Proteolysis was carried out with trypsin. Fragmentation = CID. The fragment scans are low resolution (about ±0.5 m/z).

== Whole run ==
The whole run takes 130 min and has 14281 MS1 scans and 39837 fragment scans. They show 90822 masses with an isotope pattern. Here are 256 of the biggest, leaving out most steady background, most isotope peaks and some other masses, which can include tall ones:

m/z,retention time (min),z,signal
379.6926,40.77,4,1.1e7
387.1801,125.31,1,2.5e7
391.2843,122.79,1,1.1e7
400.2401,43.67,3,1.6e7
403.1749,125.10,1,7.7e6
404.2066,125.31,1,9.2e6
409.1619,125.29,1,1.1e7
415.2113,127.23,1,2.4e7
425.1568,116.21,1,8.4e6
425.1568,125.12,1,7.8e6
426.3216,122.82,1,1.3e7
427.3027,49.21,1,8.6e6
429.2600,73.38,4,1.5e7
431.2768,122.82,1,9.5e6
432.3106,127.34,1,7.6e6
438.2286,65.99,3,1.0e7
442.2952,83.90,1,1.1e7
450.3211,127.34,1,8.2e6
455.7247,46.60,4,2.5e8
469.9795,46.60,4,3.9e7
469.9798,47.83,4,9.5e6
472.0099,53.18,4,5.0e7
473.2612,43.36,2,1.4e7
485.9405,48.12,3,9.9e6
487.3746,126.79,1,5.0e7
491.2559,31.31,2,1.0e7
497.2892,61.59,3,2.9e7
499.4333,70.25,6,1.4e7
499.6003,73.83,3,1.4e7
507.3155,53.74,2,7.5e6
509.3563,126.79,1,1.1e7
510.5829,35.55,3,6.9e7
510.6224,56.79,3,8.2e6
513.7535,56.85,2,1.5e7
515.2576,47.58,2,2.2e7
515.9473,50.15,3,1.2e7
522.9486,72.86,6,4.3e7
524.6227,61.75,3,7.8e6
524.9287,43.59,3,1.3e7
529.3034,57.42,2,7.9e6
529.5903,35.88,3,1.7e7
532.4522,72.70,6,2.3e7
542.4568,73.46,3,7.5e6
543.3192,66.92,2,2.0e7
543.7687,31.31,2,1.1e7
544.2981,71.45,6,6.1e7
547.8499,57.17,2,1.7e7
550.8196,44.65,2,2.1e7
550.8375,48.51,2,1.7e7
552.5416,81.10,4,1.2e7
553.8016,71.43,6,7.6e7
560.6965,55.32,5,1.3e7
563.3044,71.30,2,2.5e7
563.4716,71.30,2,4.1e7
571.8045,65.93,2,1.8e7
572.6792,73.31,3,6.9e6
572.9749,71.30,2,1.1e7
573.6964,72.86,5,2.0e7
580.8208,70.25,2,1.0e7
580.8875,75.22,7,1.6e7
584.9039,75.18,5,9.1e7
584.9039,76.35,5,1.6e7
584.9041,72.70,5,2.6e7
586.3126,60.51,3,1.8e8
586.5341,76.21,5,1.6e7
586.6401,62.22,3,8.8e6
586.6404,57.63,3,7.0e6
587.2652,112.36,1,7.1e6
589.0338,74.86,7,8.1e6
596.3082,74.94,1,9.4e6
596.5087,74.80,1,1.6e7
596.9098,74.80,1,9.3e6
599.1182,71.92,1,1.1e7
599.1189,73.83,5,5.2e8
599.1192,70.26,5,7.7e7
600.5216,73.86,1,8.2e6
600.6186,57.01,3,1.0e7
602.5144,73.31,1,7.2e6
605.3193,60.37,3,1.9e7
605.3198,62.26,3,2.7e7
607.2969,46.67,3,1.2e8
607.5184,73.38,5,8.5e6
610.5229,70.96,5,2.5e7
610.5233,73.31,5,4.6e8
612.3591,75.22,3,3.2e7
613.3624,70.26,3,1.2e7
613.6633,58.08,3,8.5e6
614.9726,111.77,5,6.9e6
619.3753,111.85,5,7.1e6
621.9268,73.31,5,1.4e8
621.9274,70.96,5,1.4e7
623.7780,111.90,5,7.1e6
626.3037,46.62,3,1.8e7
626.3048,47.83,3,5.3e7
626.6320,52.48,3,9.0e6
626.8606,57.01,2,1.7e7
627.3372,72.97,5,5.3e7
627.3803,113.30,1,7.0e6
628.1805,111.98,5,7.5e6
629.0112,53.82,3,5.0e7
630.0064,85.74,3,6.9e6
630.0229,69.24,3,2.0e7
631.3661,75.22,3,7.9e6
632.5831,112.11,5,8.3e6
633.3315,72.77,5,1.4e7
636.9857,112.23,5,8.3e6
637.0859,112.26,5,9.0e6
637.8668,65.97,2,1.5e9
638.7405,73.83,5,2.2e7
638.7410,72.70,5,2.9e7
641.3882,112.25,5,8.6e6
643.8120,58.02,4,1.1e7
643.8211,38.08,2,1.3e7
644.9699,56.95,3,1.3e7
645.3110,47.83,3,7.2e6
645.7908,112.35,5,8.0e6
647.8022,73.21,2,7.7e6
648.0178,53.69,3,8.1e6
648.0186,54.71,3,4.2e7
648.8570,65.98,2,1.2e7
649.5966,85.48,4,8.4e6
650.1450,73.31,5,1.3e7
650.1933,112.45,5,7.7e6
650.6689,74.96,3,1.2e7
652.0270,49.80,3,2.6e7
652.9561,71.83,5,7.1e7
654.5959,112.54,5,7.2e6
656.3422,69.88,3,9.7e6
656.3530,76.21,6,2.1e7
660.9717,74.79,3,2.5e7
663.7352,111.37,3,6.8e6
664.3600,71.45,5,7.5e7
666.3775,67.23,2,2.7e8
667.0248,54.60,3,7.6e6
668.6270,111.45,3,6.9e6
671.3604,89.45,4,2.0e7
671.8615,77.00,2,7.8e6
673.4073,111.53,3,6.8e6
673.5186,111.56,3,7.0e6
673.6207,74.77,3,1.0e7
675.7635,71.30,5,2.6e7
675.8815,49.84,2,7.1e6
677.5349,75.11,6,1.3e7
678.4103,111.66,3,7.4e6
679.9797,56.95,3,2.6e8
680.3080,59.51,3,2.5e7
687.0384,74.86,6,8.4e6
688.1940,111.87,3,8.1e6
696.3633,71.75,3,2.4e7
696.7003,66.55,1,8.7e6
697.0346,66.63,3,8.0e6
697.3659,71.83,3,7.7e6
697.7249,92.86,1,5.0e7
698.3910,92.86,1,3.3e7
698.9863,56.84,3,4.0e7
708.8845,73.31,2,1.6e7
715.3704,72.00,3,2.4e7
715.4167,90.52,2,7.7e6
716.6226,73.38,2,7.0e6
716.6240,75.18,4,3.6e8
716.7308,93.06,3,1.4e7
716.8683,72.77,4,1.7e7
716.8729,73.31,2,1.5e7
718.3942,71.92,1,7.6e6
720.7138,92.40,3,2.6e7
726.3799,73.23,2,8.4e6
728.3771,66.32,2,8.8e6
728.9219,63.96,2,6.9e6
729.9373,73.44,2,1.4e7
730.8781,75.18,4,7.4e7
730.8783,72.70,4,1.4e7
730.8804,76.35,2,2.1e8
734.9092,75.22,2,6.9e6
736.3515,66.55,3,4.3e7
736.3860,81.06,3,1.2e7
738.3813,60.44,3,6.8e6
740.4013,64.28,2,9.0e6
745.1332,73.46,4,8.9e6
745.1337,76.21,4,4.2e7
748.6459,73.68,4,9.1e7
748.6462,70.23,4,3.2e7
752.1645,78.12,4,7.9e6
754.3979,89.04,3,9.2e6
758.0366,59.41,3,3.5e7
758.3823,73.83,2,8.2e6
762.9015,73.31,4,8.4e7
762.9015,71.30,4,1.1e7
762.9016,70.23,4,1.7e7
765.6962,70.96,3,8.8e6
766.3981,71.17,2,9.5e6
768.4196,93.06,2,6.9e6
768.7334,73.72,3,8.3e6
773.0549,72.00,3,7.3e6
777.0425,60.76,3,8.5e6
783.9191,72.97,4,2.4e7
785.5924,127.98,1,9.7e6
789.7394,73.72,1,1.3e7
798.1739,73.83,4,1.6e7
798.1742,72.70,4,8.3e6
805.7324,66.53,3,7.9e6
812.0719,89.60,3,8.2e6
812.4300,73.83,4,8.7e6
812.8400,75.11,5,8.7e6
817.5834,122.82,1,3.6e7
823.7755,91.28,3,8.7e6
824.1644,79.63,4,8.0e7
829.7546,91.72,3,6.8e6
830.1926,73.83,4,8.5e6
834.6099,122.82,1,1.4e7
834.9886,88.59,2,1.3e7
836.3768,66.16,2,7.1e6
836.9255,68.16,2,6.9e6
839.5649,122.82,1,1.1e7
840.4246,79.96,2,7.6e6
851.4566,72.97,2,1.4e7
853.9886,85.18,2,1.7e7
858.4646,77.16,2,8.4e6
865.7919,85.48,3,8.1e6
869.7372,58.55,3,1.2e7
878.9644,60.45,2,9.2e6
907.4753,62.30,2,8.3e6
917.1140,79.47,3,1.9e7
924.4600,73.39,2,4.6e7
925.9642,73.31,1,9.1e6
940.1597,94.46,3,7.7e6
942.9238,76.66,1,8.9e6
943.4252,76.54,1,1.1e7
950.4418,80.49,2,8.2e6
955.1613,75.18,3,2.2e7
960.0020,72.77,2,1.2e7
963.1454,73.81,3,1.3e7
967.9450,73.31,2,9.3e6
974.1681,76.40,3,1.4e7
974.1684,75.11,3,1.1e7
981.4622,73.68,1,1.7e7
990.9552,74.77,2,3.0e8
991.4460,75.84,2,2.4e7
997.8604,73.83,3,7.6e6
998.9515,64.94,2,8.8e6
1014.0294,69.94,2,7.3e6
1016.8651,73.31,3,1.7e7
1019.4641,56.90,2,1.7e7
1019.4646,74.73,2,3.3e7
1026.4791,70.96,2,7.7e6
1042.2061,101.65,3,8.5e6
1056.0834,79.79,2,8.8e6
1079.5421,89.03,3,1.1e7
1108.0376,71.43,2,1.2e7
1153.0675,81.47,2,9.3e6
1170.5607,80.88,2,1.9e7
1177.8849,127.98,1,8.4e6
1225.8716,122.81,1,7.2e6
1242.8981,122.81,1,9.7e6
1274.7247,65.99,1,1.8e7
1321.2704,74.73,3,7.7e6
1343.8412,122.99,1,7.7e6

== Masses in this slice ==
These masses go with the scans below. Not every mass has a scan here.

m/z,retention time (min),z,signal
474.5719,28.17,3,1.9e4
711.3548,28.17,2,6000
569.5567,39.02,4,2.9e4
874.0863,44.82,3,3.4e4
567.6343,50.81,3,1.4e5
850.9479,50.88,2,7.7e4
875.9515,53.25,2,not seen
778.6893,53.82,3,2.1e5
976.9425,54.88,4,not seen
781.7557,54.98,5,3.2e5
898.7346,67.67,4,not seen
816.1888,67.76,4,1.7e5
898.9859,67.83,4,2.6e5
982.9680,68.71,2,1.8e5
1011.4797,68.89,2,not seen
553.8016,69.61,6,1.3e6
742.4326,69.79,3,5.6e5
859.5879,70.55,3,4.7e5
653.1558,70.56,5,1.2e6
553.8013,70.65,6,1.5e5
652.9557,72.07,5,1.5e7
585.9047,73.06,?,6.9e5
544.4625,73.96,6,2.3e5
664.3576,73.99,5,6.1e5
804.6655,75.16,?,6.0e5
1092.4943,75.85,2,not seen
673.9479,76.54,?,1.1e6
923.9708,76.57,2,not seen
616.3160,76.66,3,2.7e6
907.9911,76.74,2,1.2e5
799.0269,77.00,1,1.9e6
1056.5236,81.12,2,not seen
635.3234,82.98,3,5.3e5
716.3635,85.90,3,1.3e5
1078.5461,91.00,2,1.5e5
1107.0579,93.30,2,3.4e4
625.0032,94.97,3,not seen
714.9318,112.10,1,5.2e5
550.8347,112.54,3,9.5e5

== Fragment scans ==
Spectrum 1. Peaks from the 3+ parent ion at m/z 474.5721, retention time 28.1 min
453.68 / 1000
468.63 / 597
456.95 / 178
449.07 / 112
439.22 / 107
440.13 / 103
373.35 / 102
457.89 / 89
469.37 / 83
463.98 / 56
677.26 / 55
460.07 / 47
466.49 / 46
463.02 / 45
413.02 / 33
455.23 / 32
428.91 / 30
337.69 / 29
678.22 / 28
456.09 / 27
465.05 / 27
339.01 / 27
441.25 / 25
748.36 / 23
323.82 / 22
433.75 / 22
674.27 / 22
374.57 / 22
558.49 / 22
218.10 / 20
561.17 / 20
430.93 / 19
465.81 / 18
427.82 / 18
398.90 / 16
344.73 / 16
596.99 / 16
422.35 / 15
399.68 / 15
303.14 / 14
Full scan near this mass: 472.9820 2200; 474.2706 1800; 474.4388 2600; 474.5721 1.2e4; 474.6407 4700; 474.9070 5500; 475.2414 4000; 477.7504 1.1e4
Marked peaks: -
Possible identities: no confident match

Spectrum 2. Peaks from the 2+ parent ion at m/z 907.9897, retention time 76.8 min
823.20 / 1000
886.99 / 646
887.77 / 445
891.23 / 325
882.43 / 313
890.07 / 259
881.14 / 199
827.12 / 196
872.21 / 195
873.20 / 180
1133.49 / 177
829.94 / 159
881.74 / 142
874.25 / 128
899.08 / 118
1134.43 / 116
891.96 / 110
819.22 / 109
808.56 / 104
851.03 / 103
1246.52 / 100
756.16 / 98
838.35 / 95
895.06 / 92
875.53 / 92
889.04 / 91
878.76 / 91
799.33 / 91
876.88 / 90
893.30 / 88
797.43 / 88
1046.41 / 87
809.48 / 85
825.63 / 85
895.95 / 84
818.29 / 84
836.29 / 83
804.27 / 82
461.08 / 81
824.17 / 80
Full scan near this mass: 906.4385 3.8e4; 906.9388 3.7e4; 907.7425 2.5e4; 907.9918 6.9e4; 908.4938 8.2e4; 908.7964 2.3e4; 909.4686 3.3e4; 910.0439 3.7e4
Marked peaks:
  461.08 y4
  818.29 y7 +DLE
  1046.41 y9 +DL
  1133.49 y10 +S
  1246.52 y11 +L
  899.08 parent-H2O^2+
  1134.43 y10 isotope
Possible identities:
1) QVLEVLSDLDLEQVSK (fairly high)

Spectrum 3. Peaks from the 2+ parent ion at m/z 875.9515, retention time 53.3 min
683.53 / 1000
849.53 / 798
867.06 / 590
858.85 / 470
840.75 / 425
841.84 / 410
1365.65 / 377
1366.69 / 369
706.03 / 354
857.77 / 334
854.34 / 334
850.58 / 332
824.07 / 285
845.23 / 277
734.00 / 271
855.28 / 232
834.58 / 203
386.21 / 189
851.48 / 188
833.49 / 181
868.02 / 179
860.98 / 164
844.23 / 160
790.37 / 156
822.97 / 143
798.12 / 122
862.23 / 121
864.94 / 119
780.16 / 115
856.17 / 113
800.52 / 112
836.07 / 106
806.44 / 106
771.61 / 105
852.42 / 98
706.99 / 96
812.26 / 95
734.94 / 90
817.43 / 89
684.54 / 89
Marked peaks: -
Possible identities: unidentified

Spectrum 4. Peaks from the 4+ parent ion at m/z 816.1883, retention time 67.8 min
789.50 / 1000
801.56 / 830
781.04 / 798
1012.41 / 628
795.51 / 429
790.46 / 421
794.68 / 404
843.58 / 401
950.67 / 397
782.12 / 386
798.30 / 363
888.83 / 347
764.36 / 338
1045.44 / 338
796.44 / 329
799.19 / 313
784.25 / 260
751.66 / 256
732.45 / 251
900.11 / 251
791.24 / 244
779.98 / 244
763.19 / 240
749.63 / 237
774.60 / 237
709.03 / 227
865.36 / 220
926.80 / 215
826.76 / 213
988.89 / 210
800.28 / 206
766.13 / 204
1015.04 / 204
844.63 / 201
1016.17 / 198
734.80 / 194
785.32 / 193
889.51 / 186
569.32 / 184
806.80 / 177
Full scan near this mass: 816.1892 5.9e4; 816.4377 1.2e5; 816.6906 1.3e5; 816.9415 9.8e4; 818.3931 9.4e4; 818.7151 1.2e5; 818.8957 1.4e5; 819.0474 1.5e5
Marked peaks:
  843.58 y16^2+
  900.11 y17^2+ +L
  1015.04 y19^2+ +DD
  888.83 y26^3+
  1012.41 y30^3+
  1045.44 y31^3+ +V
  784.25 b8
  732.45 b15^2+
Possible identities:
1) KVADALAN[+0.9840]AAGHLDDLPGALSALSDLHAHKLR (medium)

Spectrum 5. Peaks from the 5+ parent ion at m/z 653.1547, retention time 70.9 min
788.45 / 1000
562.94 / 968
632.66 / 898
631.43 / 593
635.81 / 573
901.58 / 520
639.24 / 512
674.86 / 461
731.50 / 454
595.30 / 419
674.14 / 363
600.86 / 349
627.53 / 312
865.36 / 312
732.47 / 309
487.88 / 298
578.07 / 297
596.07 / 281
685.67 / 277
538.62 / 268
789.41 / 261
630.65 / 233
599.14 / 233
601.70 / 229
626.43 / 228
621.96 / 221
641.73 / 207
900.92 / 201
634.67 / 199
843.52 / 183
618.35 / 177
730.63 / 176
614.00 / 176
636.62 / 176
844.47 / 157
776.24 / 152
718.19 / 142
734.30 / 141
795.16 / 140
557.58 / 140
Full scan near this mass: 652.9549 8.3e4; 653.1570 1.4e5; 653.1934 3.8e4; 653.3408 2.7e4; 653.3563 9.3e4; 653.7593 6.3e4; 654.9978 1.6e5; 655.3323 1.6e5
Marked peaks:
  795.16 y15^2+
  843.52 y16^2+ +P
  562.94 y16^3+
  788.45 b16^2+
  865.36 b18^2+ +PG
  900.92 b19^2+ +A
Possible identities:
1) KVADALANAAGHLDDLPGALSALSDLHAHKLR picked at isotope +1 (medium)
2) KVADALAN[+0.9840]AAGHLDDLPGALSALSDLHAHKLR (very low)
Either deamidation, or the instrument picked a heavier isotope.

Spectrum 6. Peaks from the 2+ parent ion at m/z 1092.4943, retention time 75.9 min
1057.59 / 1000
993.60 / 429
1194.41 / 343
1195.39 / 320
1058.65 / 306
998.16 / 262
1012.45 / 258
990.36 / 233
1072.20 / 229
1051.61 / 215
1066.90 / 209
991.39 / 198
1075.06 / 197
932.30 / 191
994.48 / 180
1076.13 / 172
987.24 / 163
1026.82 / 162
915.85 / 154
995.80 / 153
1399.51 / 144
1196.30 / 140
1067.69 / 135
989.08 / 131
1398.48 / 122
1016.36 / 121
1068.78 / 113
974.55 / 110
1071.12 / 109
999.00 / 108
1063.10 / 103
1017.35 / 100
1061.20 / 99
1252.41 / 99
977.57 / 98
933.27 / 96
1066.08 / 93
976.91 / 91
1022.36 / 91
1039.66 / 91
Marked peaks:
  990.36 y9
  1252.41 y11 +YV
  932.30 b9
  1194.41 b11 +YV
  1398.48 b13 +GF
  1195.39 b11 isotope
Possible identities:
1) GRSQPAGYDYVGFTNSFFGN (fairly high)

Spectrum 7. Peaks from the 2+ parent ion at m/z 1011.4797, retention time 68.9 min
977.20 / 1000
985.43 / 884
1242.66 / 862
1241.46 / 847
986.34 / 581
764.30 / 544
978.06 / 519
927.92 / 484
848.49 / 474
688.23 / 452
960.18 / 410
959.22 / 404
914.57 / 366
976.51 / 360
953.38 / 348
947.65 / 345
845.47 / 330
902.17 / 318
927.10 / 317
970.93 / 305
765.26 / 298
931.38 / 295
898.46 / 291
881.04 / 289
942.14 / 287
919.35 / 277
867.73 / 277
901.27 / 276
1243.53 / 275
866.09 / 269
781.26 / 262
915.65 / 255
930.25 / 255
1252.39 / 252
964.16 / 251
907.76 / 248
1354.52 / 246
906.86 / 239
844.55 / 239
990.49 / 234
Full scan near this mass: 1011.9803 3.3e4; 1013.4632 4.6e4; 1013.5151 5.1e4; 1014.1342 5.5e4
Marked peaks: -
Possible identities: not identified

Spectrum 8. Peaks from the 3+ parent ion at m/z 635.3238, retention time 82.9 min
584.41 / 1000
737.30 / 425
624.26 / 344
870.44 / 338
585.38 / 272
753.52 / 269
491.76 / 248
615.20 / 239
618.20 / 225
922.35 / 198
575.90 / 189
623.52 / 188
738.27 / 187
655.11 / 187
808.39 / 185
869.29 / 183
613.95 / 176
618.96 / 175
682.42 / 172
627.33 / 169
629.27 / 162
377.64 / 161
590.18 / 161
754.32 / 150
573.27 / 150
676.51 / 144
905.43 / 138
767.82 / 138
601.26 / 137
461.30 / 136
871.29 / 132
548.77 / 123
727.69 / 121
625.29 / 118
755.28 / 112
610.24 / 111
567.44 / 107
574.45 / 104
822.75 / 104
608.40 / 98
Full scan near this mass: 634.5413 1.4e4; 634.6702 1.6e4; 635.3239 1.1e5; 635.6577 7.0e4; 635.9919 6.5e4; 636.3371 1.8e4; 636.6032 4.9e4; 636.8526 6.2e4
Marked peaks:
  590.18 y5
  737.30 y6 +F
  808.39 y7 +A
  922.35 y8 +N
  377.64 b6^2+
  869.29 b7 +D
  491.76 b8^2+ +L
  548.77 b9^2+ +N
  584.41 b10^2+ +A
  822.75 b14^2+
  870.44 b15-H2O^2+
  629.27 parent-H2O^3+
  738.27 y6 isotope
Possible identities:
1) H[+57.0215]EAFLVDLNAFENSIK (very low)
2) [+57.0215]-HEAFLVDLNAFENSIK (very low)
3) HE[+57.0215]AFLVDLNAFENSIK (very low)
Positional isomers that this scan does not fully resolve.

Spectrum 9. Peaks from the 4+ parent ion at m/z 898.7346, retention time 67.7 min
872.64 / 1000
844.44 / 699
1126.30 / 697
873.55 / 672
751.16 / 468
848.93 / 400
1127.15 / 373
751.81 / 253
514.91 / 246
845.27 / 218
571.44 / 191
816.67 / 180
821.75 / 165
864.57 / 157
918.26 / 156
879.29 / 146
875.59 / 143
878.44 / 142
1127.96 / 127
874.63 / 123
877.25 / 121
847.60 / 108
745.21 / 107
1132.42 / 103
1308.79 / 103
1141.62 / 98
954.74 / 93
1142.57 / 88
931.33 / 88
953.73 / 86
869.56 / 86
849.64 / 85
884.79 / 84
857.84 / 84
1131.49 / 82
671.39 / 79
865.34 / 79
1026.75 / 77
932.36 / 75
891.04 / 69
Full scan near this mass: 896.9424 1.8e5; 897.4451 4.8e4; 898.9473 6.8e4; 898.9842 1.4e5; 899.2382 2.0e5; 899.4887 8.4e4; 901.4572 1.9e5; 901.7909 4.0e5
Marked peaks:
  869.56 y15^2+
  918.26 y16^2+ +P
  953.73 y17^2+ +A
  1126.30 y20^2+ +PTF
  751.16 y20^3+
  872.64 y24^3+
  844.44 b17^2+
  571.44 b6-H2O
  1131.49 b12 or y32^3+
Possible identities:
1) LSPPPPPPPPPGPLPTFAPVINAEPQRPLEQESK (low)

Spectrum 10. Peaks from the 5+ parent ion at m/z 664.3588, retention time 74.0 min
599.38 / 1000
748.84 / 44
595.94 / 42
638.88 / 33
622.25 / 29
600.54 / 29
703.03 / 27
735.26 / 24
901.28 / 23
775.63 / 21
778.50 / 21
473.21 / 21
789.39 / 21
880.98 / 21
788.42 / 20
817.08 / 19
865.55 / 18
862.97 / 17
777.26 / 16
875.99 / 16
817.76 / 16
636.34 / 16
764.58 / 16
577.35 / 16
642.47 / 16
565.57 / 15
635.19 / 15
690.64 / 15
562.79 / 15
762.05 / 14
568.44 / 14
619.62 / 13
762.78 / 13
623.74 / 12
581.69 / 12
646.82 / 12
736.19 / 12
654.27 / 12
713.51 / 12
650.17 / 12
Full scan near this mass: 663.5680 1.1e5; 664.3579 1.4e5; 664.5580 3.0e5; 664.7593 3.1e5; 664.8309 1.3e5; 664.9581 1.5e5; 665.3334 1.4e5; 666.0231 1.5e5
Marked peaks: -
Possible identities: none found

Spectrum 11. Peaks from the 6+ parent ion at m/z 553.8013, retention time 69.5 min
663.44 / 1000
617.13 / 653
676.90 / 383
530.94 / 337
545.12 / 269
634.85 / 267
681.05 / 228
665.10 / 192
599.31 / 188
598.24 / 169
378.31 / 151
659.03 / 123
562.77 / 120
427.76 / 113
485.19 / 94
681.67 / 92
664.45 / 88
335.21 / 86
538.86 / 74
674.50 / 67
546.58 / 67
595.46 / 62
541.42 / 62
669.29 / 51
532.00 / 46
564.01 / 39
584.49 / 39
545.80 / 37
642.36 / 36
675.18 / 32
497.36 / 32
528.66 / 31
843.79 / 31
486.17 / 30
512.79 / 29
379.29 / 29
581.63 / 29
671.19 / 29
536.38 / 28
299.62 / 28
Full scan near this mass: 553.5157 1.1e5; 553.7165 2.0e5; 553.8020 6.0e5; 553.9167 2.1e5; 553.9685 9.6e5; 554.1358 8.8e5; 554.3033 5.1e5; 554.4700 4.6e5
Marked peaks:
  595.46 y10^2+
  674.50 y12^2+ +SA
  562.77 y16^3+
  676.90 y19^3+ +DDL
  485.19 b5
  598.24 b6 +L
  299.62 b6^2+
  669.29 b7 +A
  335.21 b7^2+
  427.76 b9^2+ +NA
  545.12 b16^3+
  486.17 b5 isotope
Possible identities:
1) KVADALANAAGH[+57.0215]LDDLPGALSALSDLHAHKLR (very low)
2) KVADALANAAGHLDD[+57.0215]LPGALSALSDLHAHKLR (very low)
3) KVADALANAAGHLD[+57.0215]DLPGALSALSDLHAHKLR (very low)
Positional isomers that this scan does not fully resolve.

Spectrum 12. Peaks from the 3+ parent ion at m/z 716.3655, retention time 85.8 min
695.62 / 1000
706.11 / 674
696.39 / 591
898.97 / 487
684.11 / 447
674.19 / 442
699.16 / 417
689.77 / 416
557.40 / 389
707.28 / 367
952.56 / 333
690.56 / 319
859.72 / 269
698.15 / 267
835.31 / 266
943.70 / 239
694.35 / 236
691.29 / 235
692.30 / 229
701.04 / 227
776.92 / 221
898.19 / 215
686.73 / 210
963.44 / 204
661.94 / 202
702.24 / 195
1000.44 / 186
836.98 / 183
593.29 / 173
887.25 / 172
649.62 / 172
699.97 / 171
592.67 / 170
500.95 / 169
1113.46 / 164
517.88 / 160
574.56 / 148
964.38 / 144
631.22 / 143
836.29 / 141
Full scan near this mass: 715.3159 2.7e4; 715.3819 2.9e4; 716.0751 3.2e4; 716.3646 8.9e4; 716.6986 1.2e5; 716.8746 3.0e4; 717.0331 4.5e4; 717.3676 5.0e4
Marked peaks:
  706.11 y6
  835.31 y7 +E
  963.44 y8 +Q
  517.88 y9^2+ +A
  574.56 y10^2+ +I
  631.22 y11^2+ +L
  859.72 y15^2+
  952.56 y17^2+ +SV
  701.04 b7
  887.25 b8 +W
  1000.44 b9 +L
  1113.46 b10 +I
  557.40 b10^2+
  592.67 b11^2+ +A
  898.97 b16-H2O^2+
  500.95 b5 or b9^2+
  707.28 y6 isotope
  836.29 y7 isotope
  964.38 y8 isotope
Possible identities:
1) [+57.0215]-DASVAEAWLIAQEPYLASR (low)
2) D[+57.0215]ASVAEAWLIAQEPYLASR (very low)
Positional isomers that this scan does not fully resolve.

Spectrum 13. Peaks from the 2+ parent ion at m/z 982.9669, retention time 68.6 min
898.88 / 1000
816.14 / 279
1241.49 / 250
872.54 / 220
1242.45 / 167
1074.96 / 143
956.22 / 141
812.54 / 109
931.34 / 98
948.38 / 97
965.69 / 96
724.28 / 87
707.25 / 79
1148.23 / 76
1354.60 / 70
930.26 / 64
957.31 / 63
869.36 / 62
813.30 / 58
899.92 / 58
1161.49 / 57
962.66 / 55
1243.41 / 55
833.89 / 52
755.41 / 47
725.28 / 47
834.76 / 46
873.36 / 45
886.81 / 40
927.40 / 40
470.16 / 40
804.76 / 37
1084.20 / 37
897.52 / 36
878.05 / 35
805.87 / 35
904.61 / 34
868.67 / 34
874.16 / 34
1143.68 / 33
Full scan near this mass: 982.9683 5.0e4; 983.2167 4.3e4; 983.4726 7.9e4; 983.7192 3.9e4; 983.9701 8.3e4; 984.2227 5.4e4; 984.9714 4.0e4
Marked peaks:
  470.16 y4
  1241.49 y11
  1354.60 y12 +L
  724.28 b6
  707.25 b6-NH3
  725.28 b6 isotope
  1242.45 y11 isotope
Possible identities:
1) GLNYYLPMVEEGEPEPK (fairly high)

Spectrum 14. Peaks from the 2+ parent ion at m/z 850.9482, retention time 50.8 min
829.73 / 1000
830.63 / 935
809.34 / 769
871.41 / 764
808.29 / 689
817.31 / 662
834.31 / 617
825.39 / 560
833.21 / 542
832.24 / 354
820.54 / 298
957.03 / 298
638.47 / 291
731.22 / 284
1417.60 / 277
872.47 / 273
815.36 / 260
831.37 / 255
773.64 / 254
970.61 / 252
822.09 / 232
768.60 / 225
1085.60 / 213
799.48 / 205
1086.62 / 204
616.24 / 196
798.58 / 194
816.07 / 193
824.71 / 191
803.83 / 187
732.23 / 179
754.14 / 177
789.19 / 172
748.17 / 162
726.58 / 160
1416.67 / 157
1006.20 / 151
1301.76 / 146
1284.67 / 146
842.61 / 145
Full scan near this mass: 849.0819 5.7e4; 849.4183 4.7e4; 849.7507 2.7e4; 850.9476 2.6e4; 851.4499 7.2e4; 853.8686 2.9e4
Marked peaks:
  871.41 y8
  970.61 y9 +V
  1085.60 y10 +D
  1301.76 y12 +TD
  1416.67 y13 +D
  616.24 b5
  731.22 b6 +D
  1284.67 b11
  872.47 y8 isotope
Possible identities:
1) [+57.0215]-VKDTDDVPMILVGNK (very low)

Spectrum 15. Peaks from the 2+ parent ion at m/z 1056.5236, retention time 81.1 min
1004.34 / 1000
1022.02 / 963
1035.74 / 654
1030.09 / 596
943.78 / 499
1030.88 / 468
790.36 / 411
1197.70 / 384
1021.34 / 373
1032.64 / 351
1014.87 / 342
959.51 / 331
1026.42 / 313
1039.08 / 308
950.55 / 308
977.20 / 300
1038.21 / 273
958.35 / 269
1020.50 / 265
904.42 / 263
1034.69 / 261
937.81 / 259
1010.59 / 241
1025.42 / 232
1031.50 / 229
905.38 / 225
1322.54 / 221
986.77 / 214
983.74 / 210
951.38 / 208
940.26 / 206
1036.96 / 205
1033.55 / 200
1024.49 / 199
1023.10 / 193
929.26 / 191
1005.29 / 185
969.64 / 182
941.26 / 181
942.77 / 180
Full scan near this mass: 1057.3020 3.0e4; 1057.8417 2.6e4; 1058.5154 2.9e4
Marked peaks:
  790.36 y6
  904.42 y7 +N
  1032.64 y8 +Q
  1322.54 b11
  1033.55 y8 isotope
Possible identities:
1) [+57.0215]-LDVATDNFFQNPELYIR (very low)

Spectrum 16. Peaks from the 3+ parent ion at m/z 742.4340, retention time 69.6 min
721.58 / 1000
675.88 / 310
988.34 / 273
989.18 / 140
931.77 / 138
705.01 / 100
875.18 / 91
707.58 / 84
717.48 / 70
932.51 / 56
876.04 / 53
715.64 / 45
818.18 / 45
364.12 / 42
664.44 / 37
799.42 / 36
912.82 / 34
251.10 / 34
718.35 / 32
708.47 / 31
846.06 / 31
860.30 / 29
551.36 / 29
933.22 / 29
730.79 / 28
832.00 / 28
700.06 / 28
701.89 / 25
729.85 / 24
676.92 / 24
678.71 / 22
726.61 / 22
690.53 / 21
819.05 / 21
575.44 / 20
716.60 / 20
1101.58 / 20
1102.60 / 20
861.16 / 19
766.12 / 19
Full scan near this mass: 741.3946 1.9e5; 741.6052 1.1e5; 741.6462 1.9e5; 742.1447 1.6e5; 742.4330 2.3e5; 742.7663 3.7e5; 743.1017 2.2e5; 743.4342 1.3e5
Marked peaks:
  1101.58 y9
  551.36 y9^2+
  701.89 y12^2+ +STI
  875.18 y15^2+ +SMQ
  931.77 y16^2+ +I
  988.34 y17^2+ +L
  705.01 y18^3+ +H
  251.10 b2 +IH
  364.12 b3 +L
Possible identities:
1) IHLISMQSTIPYALRIQLK (fairly high)

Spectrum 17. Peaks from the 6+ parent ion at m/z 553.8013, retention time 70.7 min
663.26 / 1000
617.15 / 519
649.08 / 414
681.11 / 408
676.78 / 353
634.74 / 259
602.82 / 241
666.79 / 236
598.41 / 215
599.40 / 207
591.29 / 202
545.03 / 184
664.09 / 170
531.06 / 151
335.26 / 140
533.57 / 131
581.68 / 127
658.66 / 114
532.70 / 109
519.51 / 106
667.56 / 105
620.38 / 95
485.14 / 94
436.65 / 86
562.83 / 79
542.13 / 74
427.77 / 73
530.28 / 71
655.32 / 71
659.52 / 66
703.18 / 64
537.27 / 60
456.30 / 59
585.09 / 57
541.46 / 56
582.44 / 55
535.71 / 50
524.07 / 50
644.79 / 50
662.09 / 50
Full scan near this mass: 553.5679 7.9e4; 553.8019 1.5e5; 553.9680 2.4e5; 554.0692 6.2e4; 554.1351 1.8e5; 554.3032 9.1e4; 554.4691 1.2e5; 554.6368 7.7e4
Marked peaks: -
Possible identities: unknown

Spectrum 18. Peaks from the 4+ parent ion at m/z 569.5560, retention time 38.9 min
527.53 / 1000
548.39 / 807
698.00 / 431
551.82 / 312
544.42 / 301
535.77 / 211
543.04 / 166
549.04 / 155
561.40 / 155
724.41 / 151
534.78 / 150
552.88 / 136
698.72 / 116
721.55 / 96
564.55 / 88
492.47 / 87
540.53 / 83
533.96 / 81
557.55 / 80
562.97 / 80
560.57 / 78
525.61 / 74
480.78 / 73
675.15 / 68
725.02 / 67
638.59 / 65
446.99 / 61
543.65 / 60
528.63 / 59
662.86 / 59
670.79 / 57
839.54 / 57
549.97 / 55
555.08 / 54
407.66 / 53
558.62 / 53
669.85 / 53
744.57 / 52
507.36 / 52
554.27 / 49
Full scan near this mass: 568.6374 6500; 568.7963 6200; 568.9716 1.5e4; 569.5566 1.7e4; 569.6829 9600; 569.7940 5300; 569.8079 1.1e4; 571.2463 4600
Marked peaks: -
Possible identities: unknown

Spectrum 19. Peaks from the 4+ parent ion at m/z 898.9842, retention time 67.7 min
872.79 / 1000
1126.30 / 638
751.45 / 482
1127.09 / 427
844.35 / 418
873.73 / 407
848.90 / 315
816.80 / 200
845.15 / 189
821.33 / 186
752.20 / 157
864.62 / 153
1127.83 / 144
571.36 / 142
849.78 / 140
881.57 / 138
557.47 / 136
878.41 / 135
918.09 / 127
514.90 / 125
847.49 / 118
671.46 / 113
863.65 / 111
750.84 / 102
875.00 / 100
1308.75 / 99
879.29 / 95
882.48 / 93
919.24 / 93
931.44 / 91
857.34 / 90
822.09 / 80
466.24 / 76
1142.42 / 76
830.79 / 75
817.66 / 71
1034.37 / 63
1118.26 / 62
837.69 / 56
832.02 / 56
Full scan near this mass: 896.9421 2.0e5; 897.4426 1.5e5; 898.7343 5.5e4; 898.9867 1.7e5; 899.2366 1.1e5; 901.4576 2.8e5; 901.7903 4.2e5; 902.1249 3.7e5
Marked peaks: -
Possible identities: none found

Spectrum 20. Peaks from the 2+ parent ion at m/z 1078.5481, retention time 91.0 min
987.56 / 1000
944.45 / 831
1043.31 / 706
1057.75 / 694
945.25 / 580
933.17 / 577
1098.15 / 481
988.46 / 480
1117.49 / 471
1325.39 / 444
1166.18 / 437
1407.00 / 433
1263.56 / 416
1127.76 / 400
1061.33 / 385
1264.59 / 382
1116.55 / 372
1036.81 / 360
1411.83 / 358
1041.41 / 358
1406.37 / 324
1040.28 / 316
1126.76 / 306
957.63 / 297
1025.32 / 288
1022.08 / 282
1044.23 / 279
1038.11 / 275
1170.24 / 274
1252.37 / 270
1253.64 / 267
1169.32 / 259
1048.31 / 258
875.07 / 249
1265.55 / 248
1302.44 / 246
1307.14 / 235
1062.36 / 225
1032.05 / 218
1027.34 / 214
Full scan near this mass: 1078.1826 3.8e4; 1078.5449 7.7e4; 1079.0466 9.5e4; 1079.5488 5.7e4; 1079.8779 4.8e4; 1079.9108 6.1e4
Marked peaks:
  987.56 y9
  1116.55 y10 +E
  1263.56 y11 +F
  1040.28 b9
  1169.32 b10 +E
  988.46 y9 isotope
  1264.59 y11 isotope
Possible identities:
1) C[+57.0215]VEQTGAFFEPTLAALFVR (low)

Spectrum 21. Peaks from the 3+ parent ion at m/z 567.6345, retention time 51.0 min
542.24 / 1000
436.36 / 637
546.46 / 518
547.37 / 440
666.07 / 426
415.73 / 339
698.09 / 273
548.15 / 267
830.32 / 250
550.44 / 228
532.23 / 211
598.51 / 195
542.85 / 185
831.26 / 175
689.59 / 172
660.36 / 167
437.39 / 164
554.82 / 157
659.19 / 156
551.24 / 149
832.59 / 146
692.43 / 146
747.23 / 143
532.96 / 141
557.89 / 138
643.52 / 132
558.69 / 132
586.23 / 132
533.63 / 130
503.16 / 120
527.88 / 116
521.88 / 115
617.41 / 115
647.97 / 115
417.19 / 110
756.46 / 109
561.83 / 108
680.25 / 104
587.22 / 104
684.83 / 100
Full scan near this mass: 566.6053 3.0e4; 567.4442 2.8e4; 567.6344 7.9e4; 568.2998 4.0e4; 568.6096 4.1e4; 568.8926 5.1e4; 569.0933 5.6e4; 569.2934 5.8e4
Marked peaks:
  417.19 y4
  643.52 y6 +IL
  436.36 y8^2+ +PM
  830.32 b7
  415.73 b7^2+
  586.23 b10^2+ +PMI
  692.43 b12^2+ +LV
  561.83 parent-H2O^3+
Possible identities:
1) [+57.0215]-VKDTDDVPMILVGNK (low)
2) VKDTD[+57.0215]DVPMILVGNK (very low)
Positional isomers that this scan does not fully resolve.

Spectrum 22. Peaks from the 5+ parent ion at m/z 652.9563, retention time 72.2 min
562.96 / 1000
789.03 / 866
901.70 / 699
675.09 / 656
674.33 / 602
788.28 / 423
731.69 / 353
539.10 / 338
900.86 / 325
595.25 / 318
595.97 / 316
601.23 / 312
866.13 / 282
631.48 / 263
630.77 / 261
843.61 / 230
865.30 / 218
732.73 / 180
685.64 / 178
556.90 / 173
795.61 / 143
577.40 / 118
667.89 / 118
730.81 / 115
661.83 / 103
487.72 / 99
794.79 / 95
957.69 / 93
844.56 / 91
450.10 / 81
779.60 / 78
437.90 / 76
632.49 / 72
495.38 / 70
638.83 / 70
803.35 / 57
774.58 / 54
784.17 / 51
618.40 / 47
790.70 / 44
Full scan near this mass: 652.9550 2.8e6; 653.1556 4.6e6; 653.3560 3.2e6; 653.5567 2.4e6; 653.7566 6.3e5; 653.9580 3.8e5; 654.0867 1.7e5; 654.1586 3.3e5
Marked peaks:
  437.90 y7^2+
  495.38 y8^2+ +D
  539.10 y9^2+ +S
  630.77 y11^2+ +AL
  843.61 y16^2+
  562.96 y16^3+
  803.35 y23^3+
  788.28 b16^2+
  577.40 b18^3+ +PG
  900.86 b19^2+ +A
  601.23 b19^3+
  667.89 b21^3+ +LS
  674.33 b14^2+ or y12^2+
  957.69 y18^2+ or b20^2+
Possible identities:
1) KVADALANAAGHLDDLPGALSALSDLHAHKLR (fairly high)

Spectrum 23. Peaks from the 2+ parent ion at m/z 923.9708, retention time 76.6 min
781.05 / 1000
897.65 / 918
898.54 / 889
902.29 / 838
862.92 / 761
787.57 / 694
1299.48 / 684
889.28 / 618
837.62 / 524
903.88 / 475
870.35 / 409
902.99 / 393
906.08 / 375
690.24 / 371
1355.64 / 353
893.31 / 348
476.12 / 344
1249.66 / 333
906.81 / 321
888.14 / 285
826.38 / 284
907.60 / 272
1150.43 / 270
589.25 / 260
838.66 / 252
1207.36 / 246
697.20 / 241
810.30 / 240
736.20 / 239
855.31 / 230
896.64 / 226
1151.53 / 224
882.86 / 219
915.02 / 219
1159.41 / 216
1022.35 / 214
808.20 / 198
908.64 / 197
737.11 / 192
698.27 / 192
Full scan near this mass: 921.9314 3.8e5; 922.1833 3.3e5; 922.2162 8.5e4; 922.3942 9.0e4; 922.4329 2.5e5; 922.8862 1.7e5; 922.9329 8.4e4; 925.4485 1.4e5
Marked peaks:
  808.20 y7
  1150.43 y10 +DLN
  1249.66 y11 +V
  855.31 y15^2+
  697.20 b6
  1022.35 b9-NH3
  915.02 parent-H2O^2+
  1151.53 y10 isotope
Possible identities:
1) HEAFLVDLNAFENSIK (fairly high)

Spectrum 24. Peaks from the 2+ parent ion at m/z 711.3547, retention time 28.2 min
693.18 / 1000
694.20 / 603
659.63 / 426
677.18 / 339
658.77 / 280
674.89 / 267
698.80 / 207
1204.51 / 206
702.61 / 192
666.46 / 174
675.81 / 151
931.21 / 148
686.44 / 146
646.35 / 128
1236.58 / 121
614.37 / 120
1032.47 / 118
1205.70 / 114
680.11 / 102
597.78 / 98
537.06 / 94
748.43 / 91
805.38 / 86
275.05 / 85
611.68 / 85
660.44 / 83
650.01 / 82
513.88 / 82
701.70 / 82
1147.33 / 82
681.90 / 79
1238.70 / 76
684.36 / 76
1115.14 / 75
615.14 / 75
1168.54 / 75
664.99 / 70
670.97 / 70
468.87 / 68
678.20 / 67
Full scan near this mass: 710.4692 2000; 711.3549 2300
Marked peaks:
  677.18 y6
  748.43 y7 +A
  1032.47 y10 +GNI
  1236.58 y12 +GF
  1204.51 b11
  646.35 a6
  702.61 parent-H2O^2+
  678.20 y6 isotope
  1205.70 b11 isotope
Possible identities:
1) [+57.0215]-KGFGNIATNEDAK (very low)
2) K[+57.0215]GFGNIATNEDAK (very low)
Positional isomers that this scan does not fully resolve.

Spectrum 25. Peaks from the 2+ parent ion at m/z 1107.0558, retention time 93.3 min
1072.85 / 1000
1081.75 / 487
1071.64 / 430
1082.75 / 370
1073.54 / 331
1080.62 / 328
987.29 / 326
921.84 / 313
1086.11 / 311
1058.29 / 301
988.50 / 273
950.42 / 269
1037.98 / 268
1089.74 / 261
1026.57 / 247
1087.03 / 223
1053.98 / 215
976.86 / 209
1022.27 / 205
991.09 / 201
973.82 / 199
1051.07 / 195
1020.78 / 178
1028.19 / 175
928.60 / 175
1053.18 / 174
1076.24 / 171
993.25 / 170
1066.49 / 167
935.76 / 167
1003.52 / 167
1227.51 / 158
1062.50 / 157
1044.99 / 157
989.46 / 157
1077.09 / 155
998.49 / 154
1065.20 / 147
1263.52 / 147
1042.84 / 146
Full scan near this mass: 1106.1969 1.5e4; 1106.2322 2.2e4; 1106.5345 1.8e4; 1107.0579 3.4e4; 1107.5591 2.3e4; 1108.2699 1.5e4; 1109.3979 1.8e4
Marked peaks: -
Possible identities: unidentified

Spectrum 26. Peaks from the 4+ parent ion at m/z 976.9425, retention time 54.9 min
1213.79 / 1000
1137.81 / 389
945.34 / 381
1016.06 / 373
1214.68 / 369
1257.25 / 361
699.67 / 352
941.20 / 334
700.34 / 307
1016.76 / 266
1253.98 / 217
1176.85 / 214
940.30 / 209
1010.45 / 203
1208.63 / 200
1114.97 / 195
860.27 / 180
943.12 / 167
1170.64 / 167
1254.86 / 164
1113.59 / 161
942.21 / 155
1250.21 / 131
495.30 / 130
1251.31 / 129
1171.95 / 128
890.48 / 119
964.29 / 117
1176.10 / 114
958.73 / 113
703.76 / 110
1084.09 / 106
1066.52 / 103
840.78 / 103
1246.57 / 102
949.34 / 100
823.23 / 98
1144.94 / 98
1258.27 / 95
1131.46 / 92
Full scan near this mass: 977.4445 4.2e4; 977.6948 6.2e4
Marked peaks:
  890.48 y7
  1250.21 y23^2+
  1016.06 y27^3+
  1137.81 y30^3+ +SYD
  1176.10 y31^3+ +D
  1213.79 y32^3+ +I
  495.30 b4
  860.27 b7 +SYD
  1131.46 b9 +DR
  703.76 b11^2+ +FQ
  1113.59 y20^2+ or b9-H2O
  1253.98 b22^2+ or b33^3+
Possible identities:
1) HEIDSYDDRFQSADATGQELLDGNHEASEEIREK (fairly high)

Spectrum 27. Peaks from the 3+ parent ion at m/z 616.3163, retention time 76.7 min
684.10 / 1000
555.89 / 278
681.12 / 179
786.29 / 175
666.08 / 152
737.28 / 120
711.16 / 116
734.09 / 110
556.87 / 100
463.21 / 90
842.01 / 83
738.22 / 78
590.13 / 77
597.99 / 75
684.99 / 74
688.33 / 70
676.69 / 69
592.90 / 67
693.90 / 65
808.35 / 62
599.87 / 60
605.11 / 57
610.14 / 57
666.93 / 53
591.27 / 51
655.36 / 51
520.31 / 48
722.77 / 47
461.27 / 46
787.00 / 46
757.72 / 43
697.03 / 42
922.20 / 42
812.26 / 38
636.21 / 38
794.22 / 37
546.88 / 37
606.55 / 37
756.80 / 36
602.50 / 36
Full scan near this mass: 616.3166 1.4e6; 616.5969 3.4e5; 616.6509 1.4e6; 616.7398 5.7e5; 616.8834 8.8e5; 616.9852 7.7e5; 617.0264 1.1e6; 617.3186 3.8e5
Marked peaks:
  461.27 y4
  590.13 y5 +E
  737.28 y6 +F
  808.35 y7 +A
  812.26 b7
  463.21 b8^2+ +L
  520.31 b9^2+ +N
  555.89 b10^2+ +A
  693.90 b12^2+ +FE
  842.01 b15-H2O^2+
Possible identities:
1) HEAFLVDLNAFENSIK (high)

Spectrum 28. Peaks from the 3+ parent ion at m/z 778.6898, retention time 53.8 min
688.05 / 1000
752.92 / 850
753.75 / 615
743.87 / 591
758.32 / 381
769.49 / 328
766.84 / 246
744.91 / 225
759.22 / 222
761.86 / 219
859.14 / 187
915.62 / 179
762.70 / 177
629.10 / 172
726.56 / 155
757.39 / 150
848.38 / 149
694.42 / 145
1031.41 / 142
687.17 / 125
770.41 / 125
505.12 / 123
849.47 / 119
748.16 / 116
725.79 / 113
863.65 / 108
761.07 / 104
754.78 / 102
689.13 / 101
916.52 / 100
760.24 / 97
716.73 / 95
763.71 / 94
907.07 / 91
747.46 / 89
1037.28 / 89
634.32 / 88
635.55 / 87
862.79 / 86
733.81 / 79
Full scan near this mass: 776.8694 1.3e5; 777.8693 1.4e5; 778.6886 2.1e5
Marked peaks:
  505.12 y4
  747.46 y6 +EI
  848.38 y7 +T
  694.42 b12^2+
  743.87 b13^2+ +V
  859.14 b15^2+ +TE
  915.62 b16^2+ +I
  1037.28 b18^2+ +DQ
Possible identities:
1) [+57.0215]-VHSPSGALEEC[+57.0215]YVTEIDQDK (very low)
2) VH[+57.0215]SPSGALEEC[+57.0215]YVTEIDQDK (very low)
Positional isomers that this scan does not fully resolve.

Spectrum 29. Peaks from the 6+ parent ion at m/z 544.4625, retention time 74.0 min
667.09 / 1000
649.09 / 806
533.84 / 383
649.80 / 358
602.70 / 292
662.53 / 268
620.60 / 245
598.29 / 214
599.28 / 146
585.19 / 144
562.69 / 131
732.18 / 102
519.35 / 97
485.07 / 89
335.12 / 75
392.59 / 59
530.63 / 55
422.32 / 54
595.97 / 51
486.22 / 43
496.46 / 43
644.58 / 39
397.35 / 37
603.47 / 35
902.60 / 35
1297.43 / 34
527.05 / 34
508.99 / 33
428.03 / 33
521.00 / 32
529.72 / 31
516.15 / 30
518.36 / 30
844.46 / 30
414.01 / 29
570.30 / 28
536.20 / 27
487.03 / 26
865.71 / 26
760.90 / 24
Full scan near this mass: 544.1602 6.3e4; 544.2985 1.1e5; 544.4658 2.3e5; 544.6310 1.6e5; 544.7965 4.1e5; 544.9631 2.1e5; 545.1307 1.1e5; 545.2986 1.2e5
Marked peaks:
  562.69 y16^3+
  1297.43 y25^2+
  485.07 b5
  598.29 b6 +L
  335.12 b7^2+ +A
  732.18 b15^2+
  397.35 b4-NH3
Possible identities:
1) KVADALAN[+0.9840]AAGHLDDLPGALSALSDLHAHKLR (very low)

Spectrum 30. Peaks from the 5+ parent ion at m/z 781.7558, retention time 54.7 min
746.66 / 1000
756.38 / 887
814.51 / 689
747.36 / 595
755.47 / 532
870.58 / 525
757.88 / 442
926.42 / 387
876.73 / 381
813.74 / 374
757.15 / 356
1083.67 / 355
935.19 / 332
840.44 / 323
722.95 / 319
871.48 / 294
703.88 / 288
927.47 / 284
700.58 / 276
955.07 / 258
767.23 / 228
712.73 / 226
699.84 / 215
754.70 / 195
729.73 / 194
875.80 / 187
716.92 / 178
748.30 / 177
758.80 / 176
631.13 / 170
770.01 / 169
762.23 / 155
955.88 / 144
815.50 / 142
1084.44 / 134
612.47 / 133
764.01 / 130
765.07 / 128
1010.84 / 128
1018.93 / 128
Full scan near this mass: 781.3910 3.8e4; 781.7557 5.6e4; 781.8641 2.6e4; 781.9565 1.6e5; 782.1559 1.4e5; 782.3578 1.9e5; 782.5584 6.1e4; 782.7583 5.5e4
Marked peaks:
  699.84 y12^2+
  935.19 y16^2+
  876.73 y24^3+
  703.88 b11^2+
  747.36 b12^2+ +S
  840.44 b14^2+ +AD
  926.42 b16^2+ +AT
  955.07 b17^2+ +G
  1083.67 b19^2+ +QE
  722.95 b19^3+
Possible identities:
1) HEIDSYDDRFQSADATGQELLDGNHEASEEIREK (fairly high)

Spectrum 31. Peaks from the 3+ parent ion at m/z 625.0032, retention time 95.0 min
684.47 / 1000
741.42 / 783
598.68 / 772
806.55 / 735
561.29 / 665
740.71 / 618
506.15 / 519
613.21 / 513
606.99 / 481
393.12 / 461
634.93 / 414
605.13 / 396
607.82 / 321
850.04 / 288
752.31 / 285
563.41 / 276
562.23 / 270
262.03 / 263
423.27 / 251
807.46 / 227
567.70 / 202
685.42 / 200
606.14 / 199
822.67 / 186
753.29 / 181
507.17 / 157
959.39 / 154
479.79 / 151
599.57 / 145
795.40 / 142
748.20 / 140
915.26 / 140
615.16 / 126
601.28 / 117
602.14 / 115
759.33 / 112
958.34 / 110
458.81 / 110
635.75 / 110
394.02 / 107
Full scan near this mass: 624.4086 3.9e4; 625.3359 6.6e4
Marked peaks:
  262.03 y2 +SR
  393.12 y3 +M
  506.15 y4 +I
  605.13 y5 +V
  752.31 y6 +F
  915.26 y7 +Y
  563.41 y9^2+ +PL
  795.40 y13^2+
  601.28 b5
  748.20 b6 +F
  423.27 b7^2+ +P
  958.34 b8 +L
  479.79 b8^2+
  561.29 b9^2+ +Y
  634.93 b10^2+ +F
  684.47 b11^2+ +V
  740.71 b12^2+ +I
  806.55 b13^2+ +M
  850.04 b14^2+ +S
  394.02 y3 isotope
  507.17 y4 isotope
  606.14 y5 isotope
  753.29 y6 isotope
Possible identities:
1) [+57.0215]-IITTDFPLYFVIMSR (low)

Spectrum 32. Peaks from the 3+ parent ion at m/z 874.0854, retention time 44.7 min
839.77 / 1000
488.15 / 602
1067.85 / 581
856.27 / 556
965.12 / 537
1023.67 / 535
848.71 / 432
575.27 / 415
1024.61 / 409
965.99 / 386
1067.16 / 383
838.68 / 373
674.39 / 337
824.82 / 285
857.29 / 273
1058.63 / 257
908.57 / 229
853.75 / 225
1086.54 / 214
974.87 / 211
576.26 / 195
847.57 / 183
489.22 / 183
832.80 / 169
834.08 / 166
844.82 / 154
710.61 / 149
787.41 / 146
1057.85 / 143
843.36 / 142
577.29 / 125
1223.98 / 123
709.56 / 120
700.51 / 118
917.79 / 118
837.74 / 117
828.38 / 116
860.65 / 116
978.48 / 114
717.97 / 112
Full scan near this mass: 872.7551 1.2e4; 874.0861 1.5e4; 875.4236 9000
Marked peaks:
  488.15 y4
  575.27 y5 +S
  674.39 y6 +V
  787.41 y7 +L
  838.68 y15^2+
  709.56 b12^2+
  824.82 b14^2+ +TE
  917.79 b16^2+ +VS
  1023.67 b18^2+ +LV
  1067.16 b19^2+ +S
  1223.98 b22^2+ +GQQ
  700.51 b12-H2O^2+
  908.57 b16-H2O^2+
  965.12 b17-H2O^2+
  1086.54 b20-H2O^2+
  489.22 y4 isotope
  576.26 y5 isotope
Possible identities:
1) [+57.0215]-RQEVSGTEQDTETEVSLVSGQQR (very low)

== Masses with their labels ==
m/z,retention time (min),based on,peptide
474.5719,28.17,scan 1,unlabelled
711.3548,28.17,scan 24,[+57.0215]-KGFGNIATNEDAK (only a guess)
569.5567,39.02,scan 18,unlabelled
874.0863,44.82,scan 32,[+57.0215]-RQEVSGTEQDTETEVSLVSGQQR (only a guess)
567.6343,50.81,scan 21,[+57.0215]-VKDTDDVPMILVGNK (uncertain)
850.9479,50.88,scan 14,[+57.0215]-VKDTDDVPMILVGNK (only a guess)
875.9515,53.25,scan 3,unlabelled
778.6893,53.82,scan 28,[+57.0215]-VHSPSGALEEC[+57.0215]YVTEIDQDK (only a guess)
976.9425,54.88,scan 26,HEIDSYDDRFQSADATGQELLDGNHEASEEIREK
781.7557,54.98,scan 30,HEIDSYDDRFQSADATGQELLDGNHEASEEIREK
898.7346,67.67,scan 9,LSPPPPPPPPPGPLPTFAPVINAEPQRPLEQESK (uncertain)
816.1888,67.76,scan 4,KVADALAN[+0.9840]AAGHLDDLPGALSALSDLHAHKLR (uncertain)
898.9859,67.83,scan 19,unlabelled
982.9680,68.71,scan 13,GLNYYLPMVEEGEPEPK
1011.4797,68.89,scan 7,unlabelled
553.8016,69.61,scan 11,KVADALANAAGH[+57.0215]LDDLPGALSALSDLHAHKLR (only a guess)
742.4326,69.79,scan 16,IHLISMQSTIPYALRIQLK
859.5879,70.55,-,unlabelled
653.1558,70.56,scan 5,KVADALANAAGHLDDLPGALSALSDLHAHKLR picked at isotope +1 (uncertain)
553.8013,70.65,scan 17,unlabelled
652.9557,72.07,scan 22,KVADALANAAGHLDDLPGALSALSDLHAHKLR
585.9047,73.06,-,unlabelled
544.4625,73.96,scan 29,KVADALAN[+0.9840]AAGHLDDLPGALSALSDLHAHKLR (only a guess)
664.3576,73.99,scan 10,unlabelled
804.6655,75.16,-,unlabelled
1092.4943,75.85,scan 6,GRSQPAGYDYVGFTNSFFGN
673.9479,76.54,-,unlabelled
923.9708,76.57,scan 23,HEAFLVDLNAFENSIK
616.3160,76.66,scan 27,HEAFLVDLNAFENSIK
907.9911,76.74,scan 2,QVLEVLSDLDLEQVSK
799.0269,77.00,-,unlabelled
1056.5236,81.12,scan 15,[+57.0215]-LDVATDNFFQNPELYIR (only a guess)
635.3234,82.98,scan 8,H[+57.0215]EAFLVDLNAFENSIK (only a guess)
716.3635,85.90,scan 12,[+57.0215]-DASVAEAWLIAQEPYLASR (uncertain)
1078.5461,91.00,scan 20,C[+57.0215]VEQTGAFFEPTLAALFVR (uncertain)
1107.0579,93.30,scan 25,unlabelled
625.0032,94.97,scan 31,[+57.0215]-IITTDFPLYFVIMSR (uncertain)
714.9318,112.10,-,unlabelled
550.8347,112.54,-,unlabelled